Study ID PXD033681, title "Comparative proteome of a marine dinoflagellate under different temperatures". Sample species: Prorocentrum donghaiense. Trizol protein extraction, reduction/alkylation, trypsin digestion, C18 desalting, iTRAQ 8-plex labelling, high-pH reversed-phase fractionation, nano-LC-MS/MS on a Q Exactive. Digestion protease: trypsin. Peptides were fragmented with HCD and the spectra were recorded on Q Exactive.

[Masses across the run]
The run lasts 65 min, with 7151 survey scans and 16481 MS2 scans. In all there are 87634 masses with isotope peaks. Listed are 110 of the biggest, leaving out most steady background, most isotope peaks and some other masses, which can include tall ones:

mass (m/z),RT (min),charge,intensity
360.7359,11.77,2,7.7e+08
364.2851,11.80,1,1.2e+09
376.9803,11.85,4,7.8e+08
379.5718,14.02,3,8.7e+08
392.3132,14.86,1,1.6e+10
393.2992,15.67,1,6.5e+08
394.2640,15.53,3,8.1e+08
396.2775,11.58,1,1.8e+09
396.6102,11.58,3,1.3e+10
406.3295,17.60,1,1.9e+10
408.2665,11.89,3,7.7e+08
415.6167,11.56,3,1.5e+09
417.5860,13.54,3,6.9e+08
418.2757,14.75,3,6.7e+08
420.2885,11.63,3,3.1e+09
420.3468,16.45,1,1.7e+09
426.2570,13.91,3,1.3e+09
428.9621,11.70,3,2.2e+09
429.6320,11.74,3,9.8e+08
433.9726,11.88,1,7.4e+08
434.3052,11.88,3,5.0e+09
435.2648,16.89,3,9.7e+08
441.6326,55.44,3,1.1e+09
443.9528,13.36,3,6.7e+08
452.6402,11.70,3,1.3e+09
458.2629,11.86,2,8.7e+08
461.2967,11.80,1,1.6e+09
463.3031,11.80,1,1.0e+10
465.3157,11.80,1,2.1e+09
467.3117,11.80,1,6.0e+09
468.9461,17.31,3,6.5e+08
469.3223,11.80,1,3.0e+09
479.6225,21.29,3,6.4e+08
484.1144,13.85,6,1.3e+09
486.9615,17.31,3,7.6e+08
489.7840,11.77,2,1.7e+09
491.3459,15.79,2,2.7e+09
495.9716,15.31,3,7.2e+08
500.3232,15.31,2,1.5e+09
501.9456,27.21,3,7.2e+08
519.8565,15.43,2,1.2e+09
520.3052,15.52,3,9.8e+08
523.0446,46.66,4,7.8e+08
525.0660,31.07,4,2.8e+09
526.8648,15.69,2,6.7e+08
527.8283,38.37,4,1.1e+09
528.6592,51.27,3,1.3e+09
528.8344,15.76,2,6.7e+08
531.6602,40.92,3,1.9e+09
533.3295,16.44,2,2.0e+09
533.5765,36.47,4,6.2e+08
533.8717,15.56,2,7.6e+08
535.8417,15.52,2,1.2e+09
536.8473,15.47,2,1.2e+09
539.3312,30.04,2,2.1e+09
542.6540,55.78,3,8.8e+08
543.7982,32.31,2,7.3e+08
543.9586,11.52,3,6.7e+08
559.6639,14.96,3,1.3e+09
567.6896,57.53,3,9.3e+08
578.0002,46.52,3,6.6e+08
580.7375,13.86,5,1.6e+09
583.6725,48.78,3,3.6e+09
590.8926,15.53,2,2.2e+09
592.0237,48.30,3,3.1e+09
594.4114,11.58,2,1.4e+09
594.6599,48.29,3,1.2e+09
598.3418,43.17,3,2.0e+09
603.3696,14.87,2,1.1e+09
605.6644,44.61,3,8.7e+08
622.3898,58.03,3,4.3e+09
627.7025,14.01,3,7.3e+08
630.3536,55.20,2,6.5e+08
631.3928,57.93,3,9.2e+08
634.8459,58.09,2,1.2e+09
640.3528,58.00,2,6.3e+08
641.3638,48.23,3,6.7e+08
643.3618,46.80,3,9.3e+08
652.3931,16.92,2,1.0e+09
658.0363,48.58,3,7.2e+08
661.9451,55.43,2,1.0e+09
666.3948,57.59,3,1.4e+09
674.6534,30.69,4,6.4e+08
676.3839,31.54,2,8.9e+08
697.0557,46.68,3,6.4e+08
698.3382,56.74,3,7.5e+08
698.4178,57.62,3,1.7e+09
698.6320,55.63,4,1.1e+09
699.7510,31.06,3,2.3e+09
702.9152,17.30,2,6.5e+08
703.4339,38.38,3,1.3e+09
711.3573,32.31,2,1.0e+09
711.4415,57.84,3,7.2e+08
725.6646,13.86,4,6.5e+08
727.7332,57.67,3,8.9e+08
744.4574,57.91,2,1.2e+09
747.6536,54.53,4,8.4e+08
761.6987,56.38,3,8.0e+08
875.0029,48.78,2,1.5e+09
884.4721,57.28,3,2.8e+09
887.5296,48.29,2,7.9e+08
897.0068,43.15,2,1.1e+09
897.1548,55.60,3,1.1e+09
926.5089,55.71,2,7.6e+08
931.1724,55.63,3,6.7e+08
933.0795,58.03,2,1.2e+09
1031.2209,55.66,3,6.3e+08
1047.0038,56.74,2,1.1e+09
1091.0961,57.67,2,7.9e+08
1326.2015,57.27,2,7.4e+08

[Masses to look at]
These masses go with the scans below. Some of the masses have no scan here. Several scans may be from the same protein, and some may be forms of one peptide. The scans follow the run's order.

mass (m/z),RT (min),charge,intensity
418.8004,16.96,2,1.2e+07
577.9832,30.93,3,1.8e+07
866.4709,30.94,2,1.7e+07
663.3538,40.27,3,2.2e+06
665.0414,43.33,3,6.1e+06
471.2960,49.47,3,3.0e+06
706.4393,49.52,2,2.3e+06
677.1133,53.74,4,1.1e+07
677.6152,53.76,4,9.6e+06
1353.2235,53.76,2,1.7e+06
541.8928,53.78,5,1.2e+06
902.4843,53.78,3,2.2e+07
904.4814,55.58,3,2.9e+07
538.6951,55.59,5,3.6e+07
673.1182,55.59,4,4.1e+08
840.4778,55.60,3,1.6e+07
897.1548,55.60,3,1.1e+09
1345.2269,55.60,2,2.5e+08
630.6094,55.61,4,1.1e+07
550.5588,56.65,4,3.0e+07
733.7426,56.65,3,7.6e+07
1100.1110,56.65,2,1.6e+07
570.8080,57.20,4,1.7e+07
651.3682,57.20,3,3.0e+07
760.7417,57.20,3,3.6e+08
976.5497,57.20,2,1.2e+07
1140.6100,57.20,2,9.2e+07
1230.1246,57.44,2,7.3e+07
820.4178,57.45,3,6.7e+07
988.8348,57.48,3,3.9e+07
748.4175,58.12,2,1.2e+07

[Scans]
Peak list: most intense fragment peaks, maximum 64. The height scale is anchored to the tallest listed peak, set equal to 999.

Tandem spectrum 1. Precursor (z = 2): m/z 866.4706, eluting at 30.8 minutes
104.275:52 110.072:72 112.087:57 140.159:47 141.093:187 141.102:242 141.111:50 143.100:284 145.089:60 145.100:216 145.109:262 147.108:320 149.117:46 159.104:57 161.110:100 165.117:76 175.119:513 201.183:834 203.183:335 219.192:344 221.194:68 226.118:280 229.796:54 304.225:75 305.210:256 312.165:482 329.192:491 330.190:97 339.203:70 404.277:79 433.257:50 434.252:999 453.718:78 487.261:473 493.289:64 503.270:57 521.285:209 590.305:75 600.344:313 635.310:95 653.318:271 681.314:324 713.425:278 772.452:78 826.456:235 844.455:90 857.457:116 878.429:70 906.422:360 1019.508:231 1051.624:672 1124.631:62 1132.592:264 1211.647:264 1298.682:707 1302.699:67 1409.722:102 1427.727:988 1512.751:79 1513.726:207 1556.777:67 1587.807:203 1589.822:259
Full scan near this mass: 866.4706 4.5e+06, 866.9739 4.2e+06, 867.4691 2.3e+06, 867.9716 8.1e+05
Possible sequences: {"[+304.2054]-ESC[+57.0215]PQILIGTPGR": "99%"}
From: RNA helicase (PCOR1329_LOCUS55452, A0ABN9V7N2, Prorocentrum cordatum)
Peak annotations: y1 at 175.119; y3 at 329.192; y5 at 487.261; y6 at 600.344; y7 at 713.425; y10 at 1051.624; y11 at 1211.647; y12 at 1298.682; b1 at 434.252; b2 at 521.285; b3 at 681.314; b5 at 906.422; b6 at 1019.508; b7 at 1132.592; b9 at 1302.699; y3-NH3 at 312.165; b2-H2O at 503.270; a2 at 493.289; a3 at 653.318; a5 at 878.429; precursor-H2O²⁺ at 857.457; PQ internal at 226.118; PQI internal at 339.203; imm(R-NH3) at 112.087; tag ion at 305.210

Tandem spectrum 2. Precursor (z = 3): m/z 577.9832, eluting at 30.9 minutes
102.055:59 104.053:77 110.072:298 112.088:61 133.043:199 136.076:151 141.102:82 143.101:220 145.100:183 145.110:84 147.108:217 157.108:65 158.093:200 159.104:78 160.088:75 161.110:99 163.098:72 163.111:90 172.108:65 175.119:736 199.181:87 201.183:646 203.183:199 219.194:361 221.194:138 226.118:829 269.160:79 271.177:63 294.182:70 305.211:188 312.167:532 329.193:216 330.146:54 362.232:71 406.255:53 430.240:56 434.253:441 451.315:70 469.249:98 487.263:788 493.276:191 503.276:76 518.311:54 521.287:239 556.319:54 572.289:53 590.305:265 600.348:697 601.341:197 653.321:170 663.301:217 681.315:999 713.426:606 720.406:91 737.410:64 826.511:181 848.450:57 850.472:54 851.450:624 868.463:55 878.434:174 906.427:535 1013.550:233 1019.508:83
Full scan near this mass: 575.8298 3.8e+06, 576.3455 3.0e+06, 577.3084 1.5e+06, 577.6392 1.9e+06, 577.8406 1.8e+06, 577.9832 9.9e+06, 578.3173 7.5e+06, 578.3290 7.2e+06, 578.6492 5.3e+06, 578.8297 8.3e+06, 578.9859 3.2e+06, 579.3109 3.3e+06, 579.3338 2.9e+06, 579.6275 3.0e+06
The same neutral mass as scan 1, at another charge and at about the same time. Shared peaks include that scan's b3, b5, b6, y1, y3, y5, y6 and y7.
Possible sequences: {"[+304.2054]-ESC[+57.0215]PQILIGTPGR": "99%"}
From: RNA helicase (PCOR1329_LOCUS55452, A0ABN9V7N2, Prorocentrum cordatum)
Peak annotations: y1 at 175.119; y3 at 329.193; y4 at 430.240; y5 at 487.263; y6 at 600.348; y7 at 713.426; y8 at 826.511; b1 at 434.253; b2 at 521.287; b3 at 681.315; b5 at 906.427; b6 at 1019.508; y1-H2O at 157.108; y1-NH3 at 158.093; y3-NH3 at 312.167; y5-H2O at 469.249; b2-H2O at 503.276; b3-H2O at 663.301; a1 at 406.255; a3 at 653.321; a5 at 878.434; PQ internal at 226.118; imm(E) at 102.055; imm(R-NH3) at 112.088; imm(C(cam)) at 133.043; tag ion at 305.211

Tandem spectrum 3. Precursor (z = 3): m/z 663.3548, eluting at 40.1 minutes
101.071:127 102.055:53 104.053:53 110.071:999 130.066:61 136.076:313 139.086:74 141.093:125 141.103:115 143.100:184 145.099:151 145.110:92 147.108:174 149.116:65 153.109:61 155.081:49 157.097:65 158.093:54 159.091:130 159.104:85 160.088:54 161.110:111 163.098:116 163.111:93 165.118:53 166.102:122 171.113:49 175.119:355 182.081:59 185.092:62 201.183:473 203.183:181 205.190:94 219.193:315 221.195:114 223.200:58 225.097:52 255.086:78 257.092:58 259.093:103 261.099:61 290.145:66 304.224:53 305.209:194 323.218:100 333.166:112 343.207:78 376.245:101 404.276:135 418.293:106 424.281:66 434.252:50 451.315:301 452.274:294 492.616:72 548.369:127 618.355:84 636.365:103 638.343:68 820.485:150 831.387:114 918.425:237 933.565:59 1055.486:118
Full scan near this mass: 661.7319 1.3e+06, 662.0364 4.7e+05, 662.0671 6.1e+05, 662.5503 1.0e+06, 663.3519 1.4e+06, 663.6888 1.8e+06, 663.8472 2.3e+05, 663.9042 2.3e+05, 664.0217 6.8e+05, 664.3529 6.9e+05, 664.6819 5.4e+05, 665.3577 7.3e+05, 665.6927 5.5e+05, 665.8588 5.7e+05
Possible sequences: {"[+304.2054]-FPSIAIHSGLNQEDR": "99%"}
From: RNA helicase (PCOR1329_LOCUS55452, A0ABN9V7N2, Prorocentrum cordatum)
Peak annotations: y1 at 175.119; y2 at 290.145; y7 at 831.387; y8 at 918.425; y9 at 1055.486; b1 at 452.274; b3 at 636.365; b5 at 820.485; b6 at 933.565; y1-NH3 at 158.093; b3-H2O at 618.355; a1 at 424.281; imm(Q) at 101.071; imm(E) at 102.055; imm(H) at 110.071

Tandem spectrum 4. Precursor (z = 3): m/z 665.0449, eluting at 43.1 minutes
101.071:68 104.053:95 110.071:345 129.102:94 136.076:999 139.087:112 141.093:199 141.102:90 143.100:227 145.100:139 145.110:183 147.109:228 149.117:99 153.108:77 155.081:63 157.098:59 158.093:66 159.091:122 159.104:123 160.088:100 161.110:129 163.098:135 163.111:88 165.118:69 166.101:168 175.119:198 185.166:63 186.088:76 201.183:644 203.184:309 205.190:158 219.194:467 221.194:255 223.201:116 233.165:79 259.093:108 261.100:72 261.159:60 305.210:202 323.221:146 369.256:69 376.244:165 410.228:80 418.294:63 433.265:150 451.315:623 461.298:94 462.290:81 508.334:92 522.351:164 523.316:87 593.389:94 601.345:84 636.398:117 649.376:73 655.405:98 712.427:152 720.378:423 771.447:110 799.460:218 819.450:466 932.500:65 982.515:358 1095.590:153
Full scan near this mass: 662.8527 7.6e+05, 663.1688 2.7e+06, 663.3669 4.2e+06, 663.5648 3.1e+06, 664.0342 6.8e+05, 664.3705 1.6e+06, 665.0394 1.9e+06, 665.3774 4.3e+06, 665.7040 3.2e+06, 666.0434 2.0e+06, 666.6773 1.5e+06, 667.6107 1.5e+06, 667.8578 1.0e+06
Possible sequences: {"[+304.2054]-QGTEVYLVSGGFK[+304.2054]": "99%"}
From: phosphoserine phosphatase (PCOR1329_LOCUS36583, A0ABN9T8E8, Prorocentrum cordatum)
Peak annotations: y1 at 451.315; y3 at 655.405; y4 at 712.427; y5 at 799.460; b1 at 433.265; b4 at 720.378; b5 at 819.450; b6 at 982.515; b7 at 1095.590; a2 at 462.290; imm(Q) at 101.071; imm(Y) at 136.076; tag ion at 305.210

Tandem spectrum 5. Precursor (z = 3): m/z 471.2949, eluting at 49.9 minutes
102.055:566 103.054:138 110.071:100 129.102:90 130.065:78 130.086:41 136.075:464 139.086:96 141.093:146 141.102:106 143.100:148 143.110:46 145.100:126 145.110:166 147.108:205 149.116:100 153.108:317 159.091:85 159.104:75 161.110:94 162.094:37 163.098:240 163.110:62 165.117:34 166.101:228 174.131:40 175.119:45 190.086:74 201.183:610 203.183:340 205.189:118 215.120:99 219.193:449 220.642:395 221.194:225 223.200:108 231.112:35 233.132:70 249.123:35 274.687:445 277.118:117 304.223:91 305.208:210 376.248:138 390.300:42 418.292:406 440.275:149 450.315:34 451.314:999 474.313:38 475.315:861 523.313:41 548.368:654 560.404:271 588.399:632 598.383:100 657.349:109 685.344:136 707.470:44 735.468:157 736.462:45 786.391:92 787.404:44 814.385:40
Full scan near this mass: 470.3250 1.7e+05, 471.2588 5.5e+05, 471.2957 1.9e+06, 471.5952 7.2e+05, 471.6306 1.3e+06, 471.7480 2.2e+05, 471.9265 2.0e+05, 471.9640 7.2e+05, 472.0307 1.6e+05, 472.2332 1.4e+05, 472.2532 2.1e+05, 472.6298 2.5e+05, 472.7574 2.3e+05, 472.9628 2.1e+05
Possible sequences: {"[+304.2054]-LGLFEPK[+304.2054]": "85%", "anything else": "15%"}
From: Glycoside hydrolase family 3 N-terminal domain-containing protein (PCOR1329_LOCUS36796, A0ABN9T9R1, Prorocentrum cordatum)
Peak annotations: y1 at 451.314; y2 at 548.368; y2²⁺ at 274.687; b1 at 418.292; b2 at 475.315; b3 at 588.399; b4 at 735.468; a1 at 390.300; a3 at 560.404; a4 at 707.470; imm(E) at 102.055; tag ion at 305.208

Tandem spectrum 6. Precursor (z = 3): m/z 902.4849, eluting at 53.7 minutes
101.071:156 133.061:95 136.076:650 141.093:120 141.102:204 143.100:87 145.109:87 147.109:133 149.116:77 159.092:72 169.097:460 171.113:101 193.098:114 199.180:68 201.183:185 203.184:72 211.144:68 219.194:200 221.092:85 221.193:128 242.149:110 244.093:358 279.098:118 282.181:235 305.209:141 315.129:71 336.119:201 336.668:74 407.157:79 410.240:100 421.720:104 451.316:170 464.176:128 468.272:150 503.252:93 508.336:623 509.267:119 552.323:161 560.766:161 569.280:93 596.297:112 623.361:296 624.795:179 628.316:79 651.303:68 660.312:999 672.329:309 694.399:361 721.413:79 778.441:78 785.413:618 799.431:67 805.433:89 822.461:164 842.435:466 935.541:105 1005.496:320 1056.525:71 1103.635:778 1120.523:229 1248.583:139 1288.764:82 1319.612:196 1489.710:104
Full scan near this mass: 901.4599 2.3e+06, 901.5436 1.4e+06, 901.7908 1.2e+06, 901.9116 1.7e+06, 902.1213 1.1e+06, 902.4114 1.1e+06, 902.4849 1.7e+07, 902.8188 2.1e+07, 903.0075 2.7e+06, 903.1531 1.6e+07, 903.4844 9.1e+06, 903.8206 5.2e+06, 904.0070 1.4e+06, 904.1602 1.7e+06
Possible sequences: {"[+304.2054]-GM[+15.9949]YLGYDQAVALPALQADGK[+304.2054]": "99%"}
From: Uncharacterized protein (PCOR1329_LOCUS5913, A0ABN9PTQ1, Prorocentrum cordatum)
Peak annotations: y1 at 451.316; y2 at 508.336; y3 at 623.361; y4 at 694.399; y5 at 822.461; y6 at 935.541; y6²⁺ at 468.272; y8 at 1103.635; y8²⁺ at 552.323; b2 at 509.267; b3 at 672.329; b4 at 785.413; b5 at 842.435; b6 at 1005.496; b7 at 1120.523; b8 at 1248.583; b9 at 1319.612; b11 at 1489.710; y5-NH3 at 805.433; b4-CH4SO at 721.413; b5-CH4SO at 778.441; b7-CH4SO at 1056.525; PA-CO internal at 141.102; PA internal at 169.097; LG internal at 171.113; GY-CO internal at 193.098; LP internal at 211.144; GY internal at 221.092; LQ internal at 242.149; DQ internal at 244.093; YD internal at 279.098; ALP internal at 282.181; DQA internal at 315.129; GYD internal at 336.119; YDQ internal at 407.157; PALQ internal at 410.240; GYDQ internal at 464.176; PALQAD internal at 596.297; imm(Q) at 101.071; imm(Y) at 136.076; tag ion at 305.209

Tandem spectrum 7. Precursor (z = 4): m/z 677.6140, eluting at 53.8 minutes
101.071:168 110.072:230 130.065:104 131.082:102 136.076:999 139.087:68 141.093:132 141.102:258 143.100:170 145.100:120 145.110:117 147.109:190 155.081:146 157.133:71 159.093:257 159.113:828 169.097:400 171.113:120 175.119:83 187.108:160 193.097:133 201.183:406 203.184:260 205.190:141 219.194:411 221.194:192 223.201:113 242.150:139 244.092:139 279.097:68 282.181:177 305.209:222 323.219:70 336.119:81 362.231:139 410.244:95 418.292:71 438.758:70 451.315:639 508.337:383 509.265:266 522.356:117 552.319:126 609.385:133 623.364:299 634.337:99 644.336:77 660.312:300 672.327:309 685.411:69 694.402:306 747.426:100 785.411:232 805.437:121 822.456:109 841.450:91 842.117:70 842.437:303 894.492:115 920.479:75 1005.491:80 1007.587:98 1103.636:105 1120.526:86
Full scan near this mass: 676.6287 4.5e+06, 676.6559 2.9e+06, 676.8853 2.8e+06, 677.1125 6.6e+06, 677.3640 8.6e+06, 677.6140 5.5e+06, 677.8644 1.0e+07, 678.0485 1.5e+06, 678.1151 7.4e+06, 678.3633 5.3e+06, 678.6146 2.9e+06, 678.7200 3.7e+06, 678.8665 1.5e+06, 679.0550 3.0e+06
Possible sequences: {"[+304.2054]-GM[+15.9949]YLGYDQAVALPALQADGK[+304.2054] as its M+2 isotope": "98%"}
From: Uncharacterized protein (PCOR1329_LOCUS5913, A0ABN9PTQ1, Prorocentrum cordatum)
Peak annotations: y1 at 451.315; y2 at 508.337; y3 at 623.364; y4 at 694.402; y5 at 822.456; y8 at 1103.636; y8²⁺ at 552.319; b1 at 362.231; b2 at 509.265; b3 at 672.327; b4 at 785.411; b5 at 842.437; b6 at 1005.491; b7 at 1120.526; y5-NH3 at 805.437; a3 at 644.336; AVA internal at 242.150; ADG internal at 244.092; ALP internal at 282.181; GYD internal at 336.119; imm(Q) at 101.071; imm(Y) at 136.076; tag ion at 305.209

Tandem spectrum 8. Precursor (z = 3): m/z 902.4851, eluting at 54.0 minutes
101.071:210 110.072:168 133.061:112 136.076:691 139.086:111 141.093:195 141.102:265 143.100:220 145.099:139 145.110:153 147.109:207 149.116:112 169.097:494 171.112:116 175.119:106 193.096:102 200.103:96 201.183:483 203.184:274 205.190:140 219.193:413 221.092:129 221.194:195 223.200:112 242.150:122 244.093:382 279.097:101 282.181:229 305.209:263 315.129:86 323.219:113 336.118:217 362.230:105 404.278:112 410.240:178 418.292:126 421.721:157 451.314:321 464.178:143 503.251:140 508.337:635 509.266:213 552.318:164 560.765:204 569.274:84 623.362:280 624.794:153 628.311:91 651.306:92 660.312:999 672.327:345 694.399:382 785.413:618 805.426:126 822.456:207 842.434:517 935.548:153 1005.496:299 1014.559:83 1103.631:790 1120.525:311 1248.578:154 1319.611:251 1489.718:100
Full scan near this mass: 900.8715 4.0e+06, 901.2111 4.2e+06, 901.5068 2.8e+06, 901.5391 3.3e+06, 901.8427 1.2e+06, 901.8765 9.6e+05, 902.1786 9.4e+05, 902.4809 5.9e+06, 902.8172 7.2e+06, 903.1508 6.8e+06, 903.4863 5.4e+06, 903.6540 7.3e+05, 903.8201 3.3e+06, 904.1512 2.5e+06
Same precursor as scan 6 and at about the same time. The peaks in common include that scan's y1, y2, y3, y4, y5, y6, y8 and y8²⁺.
Possible sequences: {"[+304.2054]-GM[+15.9949]YLGYDQAVALPALQADGK[+304.2054]": "99%"}
From: Uncharacterized protein (PCOR1329_LOCUS5913, A0ABN9PTQ1, Prorocentrum cordatum)
Peak annotations: y1 at 451.314; y2 at 508.337; y3 at 623.362; y4 at 694.399; y5 at 822.456; y6 at 935.548; y8 at 1103.631; y8²⁺ at 552.318; b1 at 362.230; b2 at 509.266; b3 at 672.327; b4 at 785.413; b5 at 842.434; b6 at 1005.496; b7 at 1120.525; b8 at 1248.578; b9 at 1319.611; b11 at 1489.718; y5-NH3 at 805.426; PA-CO internal at 141.102; PA internal at 169.097; LG internal at 171.112; GY-CO internal at 193.096; QA internal at 200.103; GY internal at 221.092; LQ internal at 242.150; DQ internal at 244.093; YD internal at 279.097; ALP internal at 282.181; DQA internal at 315.129; GYD internal at 336.118; PALQ internal at 410.240; imm(Q) at 101.071; imm(Y) at 136.076; tag ion at 305.209

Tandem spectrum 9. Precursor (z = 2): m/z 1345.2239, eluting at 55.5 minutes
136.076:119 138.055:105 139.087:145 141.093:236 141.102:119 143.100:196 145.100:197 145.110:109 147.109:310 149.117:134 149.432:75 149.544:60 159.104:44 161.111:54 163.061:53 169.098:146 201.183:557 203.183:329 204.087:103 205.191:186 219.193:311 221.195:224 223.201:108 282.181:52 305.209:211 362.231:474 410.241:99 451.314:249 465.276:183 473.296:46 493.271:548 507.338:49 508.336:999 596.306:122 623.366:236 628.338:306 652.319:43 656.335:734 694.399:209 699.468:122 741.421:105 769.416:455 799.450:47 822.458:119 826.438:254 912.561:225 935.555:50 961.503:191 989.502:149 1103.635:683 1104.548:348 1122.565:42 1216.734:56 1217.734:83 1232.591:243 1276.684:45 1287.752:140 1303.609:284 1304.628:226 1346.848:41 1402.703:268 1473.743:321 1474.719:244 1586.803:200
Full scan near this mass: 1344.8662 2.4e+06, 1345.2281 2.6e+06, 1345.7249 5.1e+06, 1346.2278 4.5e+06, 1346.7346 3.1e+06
Against scan 6, this peptide measures about 16.00 Da lighter. The peaks in common include scan 6's y1, y2, y3, y4, y5, y6 and y8. Moved by the same mass: scan 6's b2 to 493.271, b3 to 656.335, b4 to 769.416, b5 to 826.438, b6 to 989.502.
Possible sequences: {"[+304.2054]-GMYLGYDQAVALPALQADGK[+304.2054]": "99%"}
From: Uncharacterized protein (PCOR1329_LOCUS5913, A0ABN9PTQ1, Prorocentrum cordatum)
Peak annotations: y1 at 451.314; y2 at 508.336; y3 at 623.366; y4 at 694.399; y5 at 822.458; y6 at 935.555; y8 at 1103.635; y9 at 1216.734; y10 at 1287.752; b1 at 362.231; b2 at 493.271; b3 at 656.335; b4 at 769.416; b5 at 826.438; b6 at 989.502; b7 at 1104.548; b8 at 1232.591; b9 at 1303.609; b10 at 1402.703; b11 at 1473.743; b12 at 1586.803; a2 at 465.276; a3 at 628.338; a4 at 741.421; a6 at 961.503; PA-CO internal at 141.102; PA internal at 169.098; ALP internal at 282.181; PALQ internal at 410.241; imm(Y) at 136.076; tag ion at 305.209; y9 isotope at 1217.734

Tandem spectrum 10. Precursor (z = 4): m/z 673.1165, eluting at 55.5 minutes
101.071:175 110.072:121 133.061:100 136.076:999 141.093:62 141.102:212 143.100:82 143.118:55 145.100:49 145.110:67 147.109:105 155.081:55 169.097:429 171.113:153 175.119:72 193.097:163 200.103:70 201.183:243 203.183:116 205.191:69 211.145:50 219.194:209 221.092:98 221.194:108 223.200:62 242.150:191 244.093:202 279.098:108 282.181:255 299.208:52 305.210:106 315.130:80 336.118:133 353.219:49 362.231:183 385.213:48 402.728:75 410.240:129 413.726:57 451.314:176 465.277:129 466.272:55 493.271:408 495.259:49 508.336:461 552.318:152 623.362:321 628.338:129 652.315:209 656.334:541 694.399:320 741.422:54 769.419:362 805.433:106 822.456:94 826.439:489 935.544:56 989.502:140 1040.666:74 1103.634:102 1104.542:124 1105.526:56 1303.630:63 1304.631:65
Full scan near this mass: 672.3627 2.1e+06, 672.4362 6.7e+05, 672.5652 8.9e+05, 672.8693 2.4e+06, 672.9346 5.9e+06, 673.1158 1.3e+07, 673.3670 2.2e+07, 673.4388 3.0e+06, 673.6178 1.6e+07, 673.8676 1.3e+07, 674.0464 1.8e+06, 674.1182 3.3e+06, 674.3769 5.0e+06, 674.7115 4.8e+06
The same neutral mass as scan 9, in a different charge state and at about the same time. Recurring here: scan 9's b9, y1, y2, y3, y4, y5, y6 and y8.
Possible sequences: {"[+304.2054]-GMYLGYDQAVALPALQADGK[+304.2054]": "99%"}
From: Uncharacterized protein (PCOR1329_LOCUS5913, A0ABN9PTQ1, Prorocentrum cordatum)
Peak annotations: y1 at 451.314; y2 at 508.336; y3 at 623.362; y4 at 694.399; y5 at 822.456; y6 at 935.544; y8 at 1103.634; y8²⁺ at 552.318; b1 at 362.231; b2 at 493.271; b3 at 656.334; b4 at 769.419; b5 at 826.439; b6 at 989.502; b9 at 1303.630; y5-NH3 at 805.433; y5-H2O²⁺ at 402.728; a2 at 465.277; a3 at 628.338; a4 at 741.422; PA-CO internal at 141.102; LG-CO internal at 143.118; PA internal at 169.097; LG internal at 171.113; GY-CO internal at 193.097; QA internal at 200.103; LP internal at 211.145; GY internal at 221.092; LQ internal at 242.150; DQ internal at 244.093; YD internal at 279.098; ALP internal at 282.181; DQA internal at 315.130; GYD internal at 336.118; ALPA internal at 353.219; PALQ internal at 410.240; imm(Q) at 101.071; imm(Y) at 136.076; tag ion at 305.210; b9 isotope at 1304.631

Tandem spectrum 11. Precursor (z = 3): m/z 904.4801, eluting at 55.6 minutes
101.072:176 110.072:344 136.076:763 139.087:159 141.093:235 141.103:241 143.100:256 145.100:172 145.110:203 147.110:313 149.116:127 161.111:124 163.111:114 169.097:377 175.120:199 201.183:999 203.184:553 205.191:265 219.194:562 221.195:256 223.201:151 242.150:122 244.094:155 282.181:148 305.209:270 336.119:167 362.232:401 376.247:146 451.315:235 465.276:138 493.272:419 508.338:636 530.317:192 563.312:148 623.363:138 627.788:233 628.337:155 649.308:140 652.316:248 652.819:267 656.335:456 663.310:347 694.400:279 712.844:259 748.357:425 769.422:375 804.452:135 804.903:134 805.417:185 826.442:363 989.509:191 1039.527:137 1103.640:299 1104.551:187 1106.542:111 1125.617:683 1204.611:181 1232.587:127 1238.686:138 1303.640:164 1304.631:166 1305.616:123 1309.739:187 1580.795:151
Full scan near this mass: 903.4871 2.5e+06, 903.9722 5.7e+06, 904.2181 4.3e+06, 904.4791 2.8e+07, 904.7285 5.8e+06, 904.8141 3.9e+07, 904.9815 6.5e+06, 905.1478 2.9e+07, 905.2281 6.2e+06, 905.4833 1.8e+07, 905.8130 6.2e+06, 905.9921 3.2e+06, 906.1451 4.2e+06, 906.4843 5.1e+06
Possible sequences: unknown

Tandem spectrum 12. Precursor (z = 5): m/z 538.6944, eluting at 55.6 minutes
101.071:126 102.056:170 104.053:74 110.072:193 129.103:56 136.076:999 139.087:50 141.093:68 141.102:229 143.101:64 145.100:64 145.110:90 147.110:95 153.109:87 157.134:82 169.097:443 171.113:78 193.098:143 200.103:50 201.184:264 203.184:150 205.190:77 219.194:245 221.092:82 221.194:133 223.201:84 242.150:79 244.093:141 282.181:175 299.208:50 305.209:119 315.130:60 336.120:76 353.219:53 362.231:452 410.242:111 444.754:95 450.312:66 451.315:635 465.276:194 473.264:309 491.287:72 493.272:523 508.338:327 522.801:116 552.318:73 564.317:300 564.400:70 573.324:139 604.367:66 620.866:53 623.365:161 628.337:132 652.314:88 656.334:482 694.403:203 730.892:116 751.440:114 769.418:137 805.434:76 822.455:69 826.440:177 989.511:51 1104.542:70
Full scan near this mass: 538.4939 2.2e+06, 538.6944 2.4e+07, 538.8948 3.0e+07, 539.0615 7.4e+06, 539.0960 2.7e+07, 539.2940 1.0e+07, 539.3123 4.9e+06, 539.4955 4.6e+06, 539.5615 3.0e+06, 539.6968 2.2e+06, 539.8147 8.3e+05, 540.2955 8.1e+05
Same neutral mass as scan 10, at another charge and at about the same time. Shared peaks include scan 10's b5, b6, y1, y2, y3, y4, y5 and y8²⁺.
Possible sequences: {"[+304.2054]-GMYLGYDQAVALPALQADGK[+304.2054]": "99%"}
From: Uncharacterized protein (PCOR1329_LOCUS5913, A0ABN9PTQ1, Prorocentrum cordatum)
Peak annotations: y1 at 451.315; y2 at 508.338; y3 at 623.365; y4 at 694.403; y5 at 822.455; y8²⁺ at 552.318; b1 at 362.231; b2 at 493.272; b3 at 656.334; b4 at 769.418; b5 at 826.440; b6 at 989.511; b7 at 1104.542; y5-NH3 at 805.434; a2 at 465.276; a3 at 628.337; PA-CO internal at 141.102; PA internal at 169.097; LG internal at 171.113; GY-CO internal at 193.098; QA internal at 200.103; GY internal at 221.092; LQ internal at 242.150; DQ internal at 244.093; ALP internal at 282.181; DQA internal at 315.130; GYD internal at 336.120; ALPA internal at 353.219; imm(Q) at 101.071; imm(M) at 104.053; imm(Y) at 136.076; tag ion at 305.209

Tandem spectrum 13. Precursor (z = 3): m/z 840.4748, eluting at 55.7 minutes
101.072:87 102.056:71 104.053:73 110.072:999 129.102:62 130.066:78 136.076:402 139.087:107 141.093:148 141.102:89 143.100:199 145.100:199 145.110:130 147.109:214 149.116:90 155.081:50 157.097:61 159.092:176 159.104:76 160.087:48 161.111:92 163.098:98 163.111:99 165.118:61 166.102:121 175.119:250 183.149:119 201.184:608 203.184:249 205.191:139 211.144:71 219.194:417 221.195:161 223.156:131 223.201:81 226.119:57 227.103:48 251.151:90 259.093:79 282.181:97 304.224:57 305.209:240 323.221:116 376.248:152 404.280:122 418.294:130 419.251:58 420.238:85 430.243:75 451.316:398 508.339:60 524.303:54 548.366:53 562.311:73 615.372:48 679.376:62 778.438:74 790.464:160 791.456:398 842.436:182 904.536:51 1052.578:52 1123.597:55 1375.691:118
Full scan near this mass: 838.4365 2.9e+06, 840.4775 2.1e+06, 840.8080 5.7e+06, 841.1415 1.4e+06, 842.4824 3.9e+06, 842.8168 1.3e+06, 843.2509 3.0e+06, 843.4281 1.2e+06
Possible sequences: {"[+304.2054]-NM[+15.9949]LYPLALELHIPQDK[+304.2054]": "99%"}
From: phosphoserine phosphatase (PCOR1329_LOCUS36583, A0ABN9T8E8, Prorocentrum cordatum)
Peak annotations: y1 at 451.316; y4 at 791.456; y5 at 904.536; b1 at 419.251; b3 at 679.376; b4 at 842.436; b6 at 1052.578; b7 at 1123.597; b3-CH4SO at 615.372; b4-CH4SO at 778.438; PLA internal at 282.181; PLALE internal at 524.303; imm(Q) at 101.072; imm(E) at 102.056; imm(M) at 104.053; imm(H) at 110.072; imm(Y) at 136.076; tag ion at 305.209

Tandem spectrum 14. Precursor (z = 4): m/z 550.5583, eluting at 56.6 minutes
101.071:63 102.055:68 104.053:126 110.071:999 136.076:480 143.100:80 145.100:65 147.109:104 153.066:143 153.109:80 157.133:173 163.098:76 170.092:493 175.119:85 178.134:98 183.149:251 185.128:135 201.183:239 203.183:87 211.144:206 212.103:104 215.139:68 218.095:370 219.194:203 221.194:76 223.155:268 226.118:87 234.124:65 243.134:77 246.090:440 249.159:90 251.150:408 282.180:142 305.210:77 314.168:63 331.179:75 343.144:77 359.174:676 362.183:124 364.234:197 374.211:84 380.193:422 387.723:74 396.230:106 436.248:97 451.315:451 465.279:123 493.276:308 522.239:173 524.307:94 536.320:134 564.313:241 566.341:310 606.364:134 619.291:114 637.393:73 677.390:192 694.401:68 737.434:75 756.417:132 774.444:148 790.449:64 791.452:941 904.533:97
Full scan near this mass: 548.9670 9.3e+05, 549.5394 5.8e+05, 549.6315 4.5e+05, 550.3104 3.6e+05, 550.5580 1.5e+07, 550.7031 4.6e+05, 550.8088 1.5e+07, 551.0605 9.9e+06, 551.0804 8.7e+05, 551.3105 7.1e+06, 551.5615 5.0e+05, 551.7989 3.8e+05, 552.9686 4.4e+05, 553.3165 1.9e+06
Relative to scan 13, the neutral mass is about 320.20 Da lighter. Shared peaks include that scan's y1, y4 and y5. Moved by the same mass: scan 13's b3 to 359.174, b4 to 522.239.
Possible sequences: {"NMLYPLALELHIPQDK[+304.2054]": "99%"}
From: phosphoserine phosphatase (PCOR1329_LOCUS36583, A0ABN9T8E8, Prorocentrum cordatum)
Peak annotations: y1 at 451.315; y2 at 566.341; y3 at 694.401; y4 at 791.452; y4²⁺ at 396.230; y5 at 904.533; b2 at 246.090; b3 at 359.174; b4 at 522.239; b5 at 619.291; y4-NH3²⁺ at 387.723; a2 at 218.095; a3 at 331.179; LA-CO internal at 157.133; PL-CO internal at 183.149; LA internal at 185.128; PL internal at 211.144; LE-CO internal at 215.139; LH-CO internal at 223.155; PQ internal at 226.118; LE internal at 243.134; LH internal at 251.150; PLA internal at 282.180; ALE internal at 314.168; ELH-H2O internal at 362.183; LHI internal at 364.234; ELH internal at 380.193; LELH internal at 493.276; PLALE internal at 524.307; PLALEL internal at 637.393; imm(Q) at 101.071; imm(E) at 102.055; imm(M) at 104.053; imm(H) at 110.071; imm(Y) at 136.076; tag ion at 305.210

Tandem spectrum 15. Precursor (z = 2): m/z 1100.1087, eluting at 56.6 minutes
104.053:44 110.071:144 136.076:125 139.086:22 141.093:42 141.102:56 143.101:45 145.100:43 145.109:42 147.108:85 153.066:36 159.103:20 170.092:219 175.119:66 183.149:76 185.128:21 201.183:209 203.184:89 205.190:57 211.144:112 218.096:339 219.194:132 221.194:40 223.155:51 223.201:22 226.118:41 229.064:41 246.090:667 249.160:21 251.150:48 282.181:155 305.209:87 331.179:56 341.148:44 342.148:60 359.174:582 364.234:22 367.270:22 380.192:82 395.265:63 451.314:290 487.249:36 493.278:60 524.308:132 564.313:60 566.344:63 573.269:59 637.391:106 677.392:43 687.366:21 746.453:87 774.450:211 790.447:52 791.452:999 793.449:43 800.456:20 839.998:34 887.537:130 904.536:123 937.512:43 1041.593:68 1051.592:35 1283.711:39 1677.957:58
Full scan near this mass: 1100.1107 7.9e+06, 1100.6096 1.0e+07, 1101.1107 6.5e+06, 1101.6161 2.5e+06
Same neutral mass as scan 14, in a different charge state and at about the same time. Shared peaks include scan 14's b2, b3, y1, y2, y4 and y5.
Possible sequences: {"NMLYPLALELHIPQDK[+304.2054]": "99%"}
From: phosphoserine phosphatase (PCOR1329_LOCUS36583, A0ABN9T8E8, Prorocentrum cordatum)
Peak annotations: y1 at 451.314; y2 at 566.344; y4 at 791.452; y5 at 904.536; y6 at 1041.593; y8 at 1283.711; y12 at 1677.957; b2 at 246.090; b3 at 359.174; b2-NH3 at 229.064; b3-NH3 at 342.148; a2 at 218.096; a3 at 331.179; PL-CO internal at 183.149; LA internal at 185.128; PL internal at 211.144; LH-CO internal at 223.155; PQ internal at 226.118; LH internal at 251.150; PLA internal at 282.181; LHI internal at 364.234; ELH internal at 380.192; PLAL internal at 395.265; LELH internal at 493.278; PLALE internal at 524.308; PLALEL internal at 637.391; imm(M) at 104.053; imm(H) at 110.071; imm(Y) at 136.076; tag ion at 305.209

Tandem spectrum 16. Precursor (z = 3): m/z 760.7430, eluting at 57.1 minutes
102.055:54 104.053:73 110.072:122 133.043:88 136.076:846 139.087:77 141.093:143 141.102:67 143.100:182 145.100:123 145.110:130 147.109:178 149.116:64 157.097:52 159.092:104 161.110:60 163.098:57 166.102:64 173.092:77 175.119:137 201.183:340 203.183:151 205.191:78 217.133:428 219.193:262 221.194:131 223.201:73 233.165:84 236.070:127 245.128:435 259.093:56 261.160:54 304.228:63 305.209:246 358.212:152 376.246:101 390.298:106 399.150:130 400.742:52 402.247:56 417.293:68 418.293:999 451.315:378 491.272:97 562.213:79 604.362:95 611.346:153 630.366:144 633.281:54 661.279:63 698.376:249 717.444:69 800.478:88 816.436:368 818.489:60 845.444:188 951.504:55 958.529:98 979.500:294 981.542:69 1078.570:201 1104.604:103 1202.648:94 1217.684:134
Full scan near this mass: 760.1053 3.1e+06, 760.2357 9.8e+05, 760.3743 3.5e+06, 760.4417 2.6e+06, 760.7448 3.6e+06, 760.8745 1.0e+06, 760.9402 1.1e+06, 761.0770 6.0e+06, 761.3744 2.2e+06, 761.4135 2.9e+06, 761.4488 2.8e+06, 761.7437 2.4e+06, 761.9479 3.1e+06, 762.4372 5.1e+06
Possible sequences: {"[+304.2054]-LPDGEYVPFLFSC[+57.0215]K[+304.2054]": "99%"}
From: Uncharacterized protein (PCOR1329_LOCUS5913, A0ABN9PTQ1, Prorocentrum cordatum)
Peak annotations: y1 at 451.315; y2 at 611.346; y3 at 698.376; y4 at 845.444; y5 at 958.529; y7 at 1202.648; b1 at 418.293; b5 at 816.436; b6 at 979.500; b7 at 1078.570; a1 at 390.298; a6 at 951.504; PF-CO internal at 217.133; FL-CO internal at 233.165; PF internal at 245.128; FL internal at 261.160; PFL internal at 358.212; PDGE internal at 399.150; PDGEY internal at 562.213; PDGEYV internal at 661.279; imm(E) at 102.055; imm(C(cam)) at 133.043; imm(Y) at 136.076; tag ion at 305.209

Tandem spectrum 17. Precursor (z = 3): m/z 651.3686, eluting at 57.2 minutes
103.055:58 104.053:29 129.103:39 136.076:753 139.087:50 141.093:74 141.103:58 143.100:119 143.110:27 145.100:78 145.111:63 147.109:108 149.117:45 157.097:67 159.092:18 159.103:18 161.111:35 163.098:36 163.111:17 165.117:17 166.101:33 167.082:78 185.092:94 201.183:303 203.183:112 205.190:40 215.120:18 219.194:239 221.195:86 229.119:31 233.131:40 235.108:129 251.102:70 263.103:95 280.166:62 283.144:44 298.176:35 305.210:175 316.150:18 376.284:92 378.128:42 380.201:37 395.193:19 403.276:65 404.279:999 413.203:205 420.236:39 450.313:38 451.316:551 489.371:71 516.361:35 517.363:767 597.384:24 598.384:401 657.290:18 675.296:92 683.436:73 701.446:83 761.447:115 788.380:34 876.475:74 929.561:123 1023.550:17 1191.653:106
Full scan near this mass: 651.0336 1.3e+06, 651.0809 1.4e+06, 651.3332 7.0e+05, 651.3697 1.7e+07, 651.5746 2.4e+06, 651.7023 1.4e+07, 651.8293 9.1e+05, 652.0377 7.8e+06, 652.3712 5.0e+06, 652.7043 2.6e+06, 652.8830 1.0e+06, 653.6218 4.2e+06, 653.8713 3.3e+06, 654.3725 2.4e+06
Possible sequences: {"[+304.2054]-VIPSLDFDYFK[+304.2054]": "99%"}
From: Peptidase M16C associated domain-containing protein (PCOR1329_LOCUS52407, A0ABN9UWN9, Prorocentrum cordatum)
Peak annotations: y1 at 451.316; y2 at 598.384; y3 at 761.447; y4 at 876.475; y5 at 1023.550; b1 at 404.279; b2 at 517.363; b4 at 701.446; b6 at 929.561; b8 at 1191.653; b4-H2O at 683.436; a1 at 376.284; a2 at 489.371; PS-CO internal at 157.097; PS-H2O internal at 167.082; PS internal at 185.092; LD internal at 229.119; DF-CO internal at 235.108; DF internal at 263.103; IPS-H2O internal at 280.166; IPS internal at 298.176; SLD internal at 316.150; DFD internal at 378.128; PSLD internal at 413.203; PSLDFD internal at 675.296; imm(Y) at 136.076; tag ion at 305.210

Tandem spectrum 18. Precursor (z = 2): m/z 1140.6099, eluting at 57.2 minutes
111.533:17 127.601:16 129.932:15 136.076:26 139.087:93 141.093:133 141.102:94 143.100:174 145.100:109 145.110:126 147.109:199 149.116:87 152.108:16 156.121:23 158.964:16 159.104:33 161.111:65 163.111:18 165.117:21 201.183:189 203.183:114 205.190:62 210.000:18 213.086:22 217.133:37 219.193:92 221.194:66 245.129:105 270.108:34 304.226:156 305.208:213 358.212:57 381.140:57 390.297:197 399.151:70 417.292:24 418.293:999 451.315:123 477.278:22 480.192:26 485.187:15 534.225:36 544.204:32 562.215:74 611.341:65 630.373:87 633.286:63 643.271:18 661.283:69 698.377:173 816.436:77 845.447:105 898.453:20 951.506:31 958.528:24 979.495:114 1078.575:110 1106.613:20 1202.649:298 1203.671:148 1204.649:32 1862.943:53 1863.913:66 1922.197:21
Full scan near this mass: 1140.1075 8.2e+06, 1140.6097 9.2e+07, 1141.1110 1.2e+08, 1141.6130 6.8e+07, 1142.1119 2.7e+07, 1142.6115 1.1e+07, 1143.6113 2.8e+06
The same neutral mass as scan 16, in a different charge state and at about the same time. Recurring here: scan 16's b6, b7, y1, y2, y3, y4, y5 and y7.
Possible sequences: {"[+304.2054]-LPDGEYVPFLFSC[+57.0215]K[+304.2054]": "99%"}
From: Uncharacterized protein (PCOR1329_LOCUS5913, A0ABN9PTQ1, Prorocentrum cordatum)
Peak annotations: y1 at 451.315; y2 at 611.341; y3 at 698.377; y4 at 845.447; y5 at 958.528; y7 at 1202.649; y13 at 1862.943; b1 at 418.293; b3 at 630.373; b5 at 816.436; b6 at 979.495; b7 at 1078.575; a1 at 390.297; a6 at 951.506; PD internal at 213.086; PF-CO internal at 217.133; PF internal at 245.129; PDG internal at 270.108; PFL internal at 358.212; PDGE internal at 399.151; PDGEY internal at 562.215; PDGEYV internal at 661.283; imm(Y) at 136.076; tag ion at 305.208

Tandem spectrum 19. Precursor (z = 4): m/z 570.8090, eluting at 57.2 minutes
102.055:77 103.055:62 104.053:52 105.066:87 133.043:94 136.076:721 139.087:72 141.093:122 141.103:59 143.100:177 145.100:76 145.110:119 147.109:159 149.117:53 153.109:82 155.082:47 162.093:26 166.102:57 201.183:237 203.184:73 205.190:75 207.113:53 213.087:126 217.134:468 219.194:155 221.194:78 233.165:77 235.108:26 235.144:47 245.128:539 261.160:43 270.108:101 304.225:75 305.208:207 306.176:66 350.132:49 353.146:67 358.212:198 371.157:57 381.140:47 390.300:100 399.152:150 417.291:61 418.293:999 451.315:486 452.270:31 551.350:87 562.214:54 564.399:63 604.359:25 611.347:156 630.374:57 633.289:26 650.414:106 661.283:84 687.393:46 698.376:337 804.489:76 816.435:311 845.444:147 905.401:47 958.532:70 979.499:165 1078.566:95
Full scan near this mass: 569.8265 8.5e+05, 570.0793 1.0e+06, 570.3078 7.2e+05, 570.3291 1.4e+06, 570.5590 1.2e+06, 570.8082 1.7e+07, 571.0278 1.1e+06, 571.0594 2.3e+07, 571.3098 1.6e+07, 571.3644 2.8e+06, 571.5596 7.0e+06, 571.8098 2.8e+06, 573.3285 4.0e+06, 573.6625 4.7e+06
Same neutral mass as scan 16, at another charge and at about the same time. Recurring here: scan 16's b5, b6, b7, y1, y2, y3, y4 and y5.
Possible sequences: {"[+304.2054]-LPDGEYVPFLFSC[+57.0215]K[+304.2054]": "99%"}
From: Uncharacterized protein (PCOR1329_LOCUS5913, A0ABN9PTQ1, Prorocentrum cordatum)
Peak annotations: y1 at 451.315; y2 at 611.347; y2²⁺ at 306.176; y3 at 698.376; y4 at 845.444; y5 at 958.532; b1 at 418.293; b3 at 630.374; b4 at 687.393; b5 at 816.435; b6 at 979.499; b7 at 1078.566; a1 at 390.300; FS-CO internal at 207.113; PD internal at 213.087; PF-CO internal at 217.134; FL-CO internal at 233.165; FS internal at 235.108; PF internal at 245.128; FL internal at 261.160; PDG internal at 270.108; GEY internal at 350.132; PFL internal at 358.212; PDGE internal at 399.152; PDGEY internal at 562.214; PDGEYV internal at 661.283; imm(E) at 102.055; imm(C(cam)) at 133.043; imm(Y) at 136.076; tag ion at 305.208

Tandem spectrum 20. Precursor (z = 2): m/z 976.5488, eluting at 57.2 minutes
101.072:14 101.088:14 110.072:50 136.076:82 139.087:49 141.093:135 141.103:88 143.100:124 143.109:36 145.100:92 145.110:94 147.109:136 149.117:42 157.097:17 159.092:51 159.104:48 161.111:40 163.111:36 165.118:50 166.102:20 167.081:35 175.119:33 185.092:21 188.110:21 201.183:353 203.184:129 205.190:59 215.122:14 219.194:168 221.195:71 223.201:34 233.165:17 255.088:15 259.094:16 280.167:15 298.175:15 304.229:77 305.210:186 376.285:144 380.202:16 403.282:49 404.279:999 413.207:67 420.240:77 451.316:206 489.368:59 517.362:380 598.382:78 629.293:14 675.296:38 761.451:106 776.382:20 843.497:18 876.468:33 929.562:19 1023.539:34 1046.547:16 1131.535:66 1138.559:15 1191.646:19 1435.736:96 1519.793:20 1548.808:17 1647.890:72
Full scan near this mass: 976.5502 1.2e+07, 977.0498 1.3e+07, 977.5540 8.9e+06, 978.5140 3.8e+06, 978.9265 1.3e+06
Same neutral mass as scan 17, at another charge and at about the same time. The peaks in common include scan 17's b2, b6, b8, y1, y2, y3, y4 and y5.
Possible sequences: {"[+304.2054]-VIPSLDFDYFK[+304.2054]": "99%"}
From: Peptidase M16C associated domain-containing protein (PCOR1329_LOCUS52407, A0ABN9UWN9, Prorocentrum cordatum)
Peak annotations: y1 at 451.316; y2 at 598.382; y3 at 761.451; y4 at 876.468; y5 at 1023.539; y6 at 1138.559; y9 at 1435.736; y10 at 1548.808; b1 at 404.279; b2 at 517.362; b6 at 929.562; b8 at 1191.646; a1 at 376.285; a2 at 489.368; PS-CO internal at 157.097; PS-H2O internal at 167.081; PS internal at 185.092; IPS internal at 298.175; PSLDFD internal at 675.296; imm(Y) at 136.076; tag ion at 305.210

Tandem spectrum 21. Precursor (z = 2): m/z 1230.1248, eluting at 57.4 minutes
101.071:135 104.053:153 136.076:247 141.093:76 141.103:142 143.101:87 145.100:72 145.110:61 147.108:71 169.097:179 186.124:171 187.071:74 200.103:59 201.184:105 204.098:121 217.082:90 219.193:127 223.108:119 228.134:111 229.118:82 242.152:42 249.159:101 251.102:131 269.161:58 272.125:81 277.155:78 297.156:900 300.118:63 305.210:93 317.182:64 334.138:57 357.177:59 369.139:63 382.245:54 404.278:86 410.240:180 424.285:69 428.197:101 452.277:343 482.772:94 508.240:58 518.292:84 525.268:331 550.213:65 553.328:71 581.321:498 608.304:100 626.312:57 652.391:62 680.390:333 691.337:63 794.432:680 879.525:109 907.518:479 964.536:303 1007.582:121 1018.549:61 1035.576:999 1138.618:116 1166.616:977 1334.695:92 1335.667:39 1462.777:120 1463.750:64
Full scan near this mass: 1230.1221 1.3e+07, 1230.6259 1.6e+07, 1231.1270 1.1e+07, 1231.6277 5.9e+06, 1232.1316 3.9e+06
Possible sequences: {"[+304.2054]-FEVNIGAMPAQIDTTSYLNA": "99%"}
From: RNA helicase (PCOR1329_LOCUS55452, A0ABN9V7N2, Prorocentrum cordatum)
Peak annotations: y2 at 204.098; y3 at 317.182; b1 at 452.277; b2 at 581.321; b3 at 680.390; b4 at 794.432; b5 at 907.518; b6 at 964.536; b7 at 1035.576; b8 at 1166.616; b10 at 1334.695; b11 at 1462.777; y2-NH3 at 187.071; b7-NH3 at 1018.549; a1 at 424.285; a2 at 553.328; a3 at 652.391; a5 at 879.525; a7 at 1007.582; a8 at 1138.618; PA-CO internal at 141.103; PA internal at 169.097; AQ internal at 200.103; DT internal at 217.082; SY-CO internal at 223.108; NI internal at 228.134; EV internal at 229.118; YL-CO internal at 249.159; SY internal at 251.102; YL internal at 277.155; PAQ internal at 297.156; QID internal at 357.177; PAQI internal at 410.240; MPAQ internal at 428.197; PAQID internal at 525.268; PAQIDT internal at 626.312; imm(Q) at 101.071; imm(M) at 104.053; imm(Y) at 136.076; tag ion at 305.210

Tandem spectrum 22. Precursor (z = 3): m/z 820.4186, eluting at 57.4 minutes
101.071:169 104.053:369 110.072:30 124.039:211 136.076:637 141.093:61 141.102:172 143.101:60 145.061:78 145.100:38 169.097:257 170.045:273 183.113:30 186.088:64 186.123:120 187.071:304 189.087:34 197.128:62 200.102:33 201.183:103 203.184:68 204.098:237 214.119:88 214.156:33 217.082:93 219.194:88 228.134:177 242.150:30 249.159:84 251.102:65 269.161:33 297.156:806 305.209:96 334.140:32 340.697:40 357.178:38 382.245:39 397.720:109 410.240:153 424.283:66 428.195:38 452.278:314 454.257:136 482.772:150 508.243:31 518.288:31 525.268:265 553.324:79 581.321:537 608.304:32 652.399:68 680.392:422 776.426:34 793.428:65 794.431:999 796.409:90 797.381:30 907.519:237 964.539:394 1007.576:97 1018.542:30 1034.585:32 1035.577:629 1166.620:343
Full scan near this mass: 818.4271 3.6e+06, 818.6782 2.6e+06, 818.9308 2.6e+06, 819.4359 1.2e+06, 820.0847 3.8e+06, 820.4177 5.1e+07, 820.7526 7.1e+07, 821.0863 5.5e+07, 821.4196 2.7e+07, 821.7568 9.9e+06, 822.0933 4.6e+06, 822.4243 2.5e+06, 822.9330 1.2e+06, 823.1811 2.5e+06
The same neutral mass as scan 21, in a different charge state and at about the same time. Recurring here: that scan's b2, b3, b4, b5, b6, b7, b8 and y2.
Possible sequences: {"[+304.2054]-FEVNIGAMPAQIDTTSYLNA": "90%"}
From: RNA helicase (PCOR1329_LOCUS55452, A0ABN9V7N2, Prorocentrum cordatum)
Peak annotations: y2 at 204.098; b1 at 452.278; b2 at 581.321; b3 at 680.392; b4 at 794.431; b5 at 907.519; b6 at 964.539; b7 at 1035.577; b8 at 1166.620; y2-H2O at 186.088; y2-NH3 at 187.071; b4-H2O at 776.426; b7-NH3 at 1018.542; a1 at 424.283; a2 at 553.324; a3 at 652.399; a7 at 1007.576; PA-CO internal at 141.102; PA internal at 169.097; VN-CO internal at 186.123; TS internal at 189.087; AQ internal at 200.102; VN internal at 214.119; QI-CO internal at 214.156; DT internal at 217.082; NI internal at 228.134; QI internal at 242.150; SY internal at 251.102; PAQ internal at 297.156; QID internal at 357.178; PAQI internal at 410.240; MPAQ internal at 428.195; PAQID internal at 525.268; imm(Q) at 101.071; imm(M) at 104.053; imm(Y) at 136.076

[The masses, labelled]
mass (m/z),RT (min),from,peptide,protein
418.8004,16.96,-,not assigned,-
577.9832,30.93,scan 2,[+304.2054]-ESC[+57.0215]PQILIGTPGR,RNA helicase (A0ABN9V7N2)
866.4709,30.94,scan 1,[+304.2054]-ESC[+57.0215]PQILIGTPGR,RNA helicase (A0ABN9V7N2)
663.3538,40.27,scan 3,[+304.2054]-FPSIAIHSGLNQEDR,RNA helicase (A0ABN9V7N2)
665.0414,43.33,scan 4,[+304.2054]-QGTEVYLVSGGFK[+304.2054],phosphoserine phosphatase (A0ABN9T8E8)
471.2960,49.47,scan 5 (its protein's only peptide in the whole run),[+304.2054]-LGLFEPK[+304.2054],Glycoside hydrolase family 3 N-terminal domain-containing protein (A0ABN9T9R1) (rests on one peptide)
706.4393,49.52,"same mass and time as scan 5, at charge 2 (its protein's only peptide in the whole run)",[+304.2054]-LGLFEPK[+304.2054],Glycoside hydrolase family 3 N-terminal domain-containing protein (A0ABN9T9R1) (rests on one peptide)
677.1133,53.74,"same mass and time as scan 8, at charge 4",[+304.2054]-GM[+15.9949]YLGYDQAVALPALQADGK[+304.2054],Uncharacterized protein (A0ABN9PTQ1)
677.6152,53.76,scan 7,[+304.2054]-GM[+15.9949]YLGYDQAVALPALQADGK[+304.2054] as its M+2 isotope,Uncharacterized protein (A0ABN9PTQ1)
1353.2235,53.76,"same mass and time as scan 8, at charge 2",[+304.2054]-GM[+15.9949]YLGYDQAVALPALQADGK[+304.2054],Uncharacterized protein (A0ABN9PTQ1)
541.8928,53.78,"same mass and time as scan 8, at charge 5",[+304.2054]-GM[+15.9949]YLGYDQAVALPALQADGK[+304.2054],Uncharacterized protein (A0ABN9PTQ1)
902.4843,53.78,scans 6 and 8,[+304.2054]-GM[+15.9949]YLGYDQAVALPALQADGK[+304.2054],Uncharacterized protein (A0ABN9PTQ1)
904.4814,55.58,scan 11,not assigned,-
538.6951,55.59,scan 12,[+304.2054]-GMYLGYDQAVALPALQADGK[+304.2054],Uncharacterized protein (A0ABN9PTQ1)
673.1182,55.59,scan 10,[+304.2054]-GMYLGYDQAVALPALQADGK[+304.2054],Uncharacterized protein (A0ABN9PTQ1)
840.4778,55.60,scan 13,[+304.2054]-NM[+15.9949]LYPLALELHIPQDK[+304.2054],phosphoserine phosphatase (A0ABN9T8E8)
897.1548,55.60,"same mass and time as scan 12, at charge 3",[+304.2054]-GMYLGYDQAVALPALQADGK[+304.2054],Uncharacterized protein (A0ABN9PTQ1)
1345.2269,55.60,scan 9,[+304.2054]-GMYLGYDQAVALPALQADGK[+304.2054],Uncharacterized protein (A0ABN9PTQ1)
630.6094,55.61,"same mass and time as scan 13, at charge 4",[+304.2054]-NM[+15.9949]LYPLALELHIPQDK[+304.2054],phosphoserine phosphatase (A0ABN9T8E8)
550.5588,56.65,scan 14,NMLYPLALELHIPQDK[+304.2054],phosphoserine phosphatase (A0ABN9T8E8)
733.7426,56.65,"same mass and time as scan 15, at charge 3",NMLYPLALELHIPQDK[+304.2054],phosphoserine phosphatase (A0ABN9T8E8)
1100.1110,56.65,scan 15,NMLYPLALELHIPQDK[+304.2054],phosphoserine phosphatase (A0ABN9T8E8)
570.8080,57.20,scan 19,[+304.2054]-LPDGEYVPFLFSC[+57.0215]K[+304.2054],Uncharacterized protein (A0ABN9PTQ1)
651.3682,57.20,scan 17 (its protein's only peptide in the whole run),[+304.2054]-VIPSLDFDYFK[+304.2054],Peptidase M16C associated domain-containing protein (A0ABN9UWN9) (rests on one peptide)
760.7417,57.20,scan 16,[+304.2054]-LPDGEYVPFLFSC[+57.0215]K[+304.2054],Uncharacterized protein (A0ABN9PTQ1)
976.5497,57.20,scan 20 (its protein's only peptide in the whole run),[+304.2054]-VIPSLDFDYFK[+304.2054],Peptidase M16C associated domain-containing protein (A0ABN9UWN9) (rests on one peptide)
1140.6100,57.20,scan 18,[+304.2054]-LPDGEYVPFLFSC[+57.0215]K[+304.2054],Uncharacterized protein (A0ABN9PTQ1)
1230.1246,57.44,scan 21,[+304.2054]-FEVNIGAMPAQIDTTSYLNA,RNA helicase (A0ABN9V7N2)
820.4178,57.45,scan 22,[+304.2054]-FEVNIGAMPAQIDTTSYLNA,RNA helicase (A0ABN9V7N2)
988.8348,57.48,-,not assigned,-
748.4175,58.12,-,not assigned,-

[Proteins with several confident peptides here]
- Scans 1, 2, 3, 21 and 22: 3 peptides of RNA helicase (PCOR1329_LOCUS55452, A0ABN9V7N2, Prorocentrum cordatum). These scans cover residues 157-169, 323-337 and 418-437 of its 437 residues.
- Scans 4, 13, 14 and 15: 2 peptides of phosphoserine phosphatase (PCOR1329_LOCUS36583, A0ABN9T8E8, Prorocentrum cordatum). These scans cover residues 170-198 of its 631 residues.
- Scans 6, 7, 8, 9, 10, 12, 16, 18 and 19: 2 peptides of Uncharacterized protein (PCOR1329_LOCUS5913, A0ABN9PTQ1, Prorocentrum cordatum). These scans cover residues 184-197 and 235-254 of its 642 residues.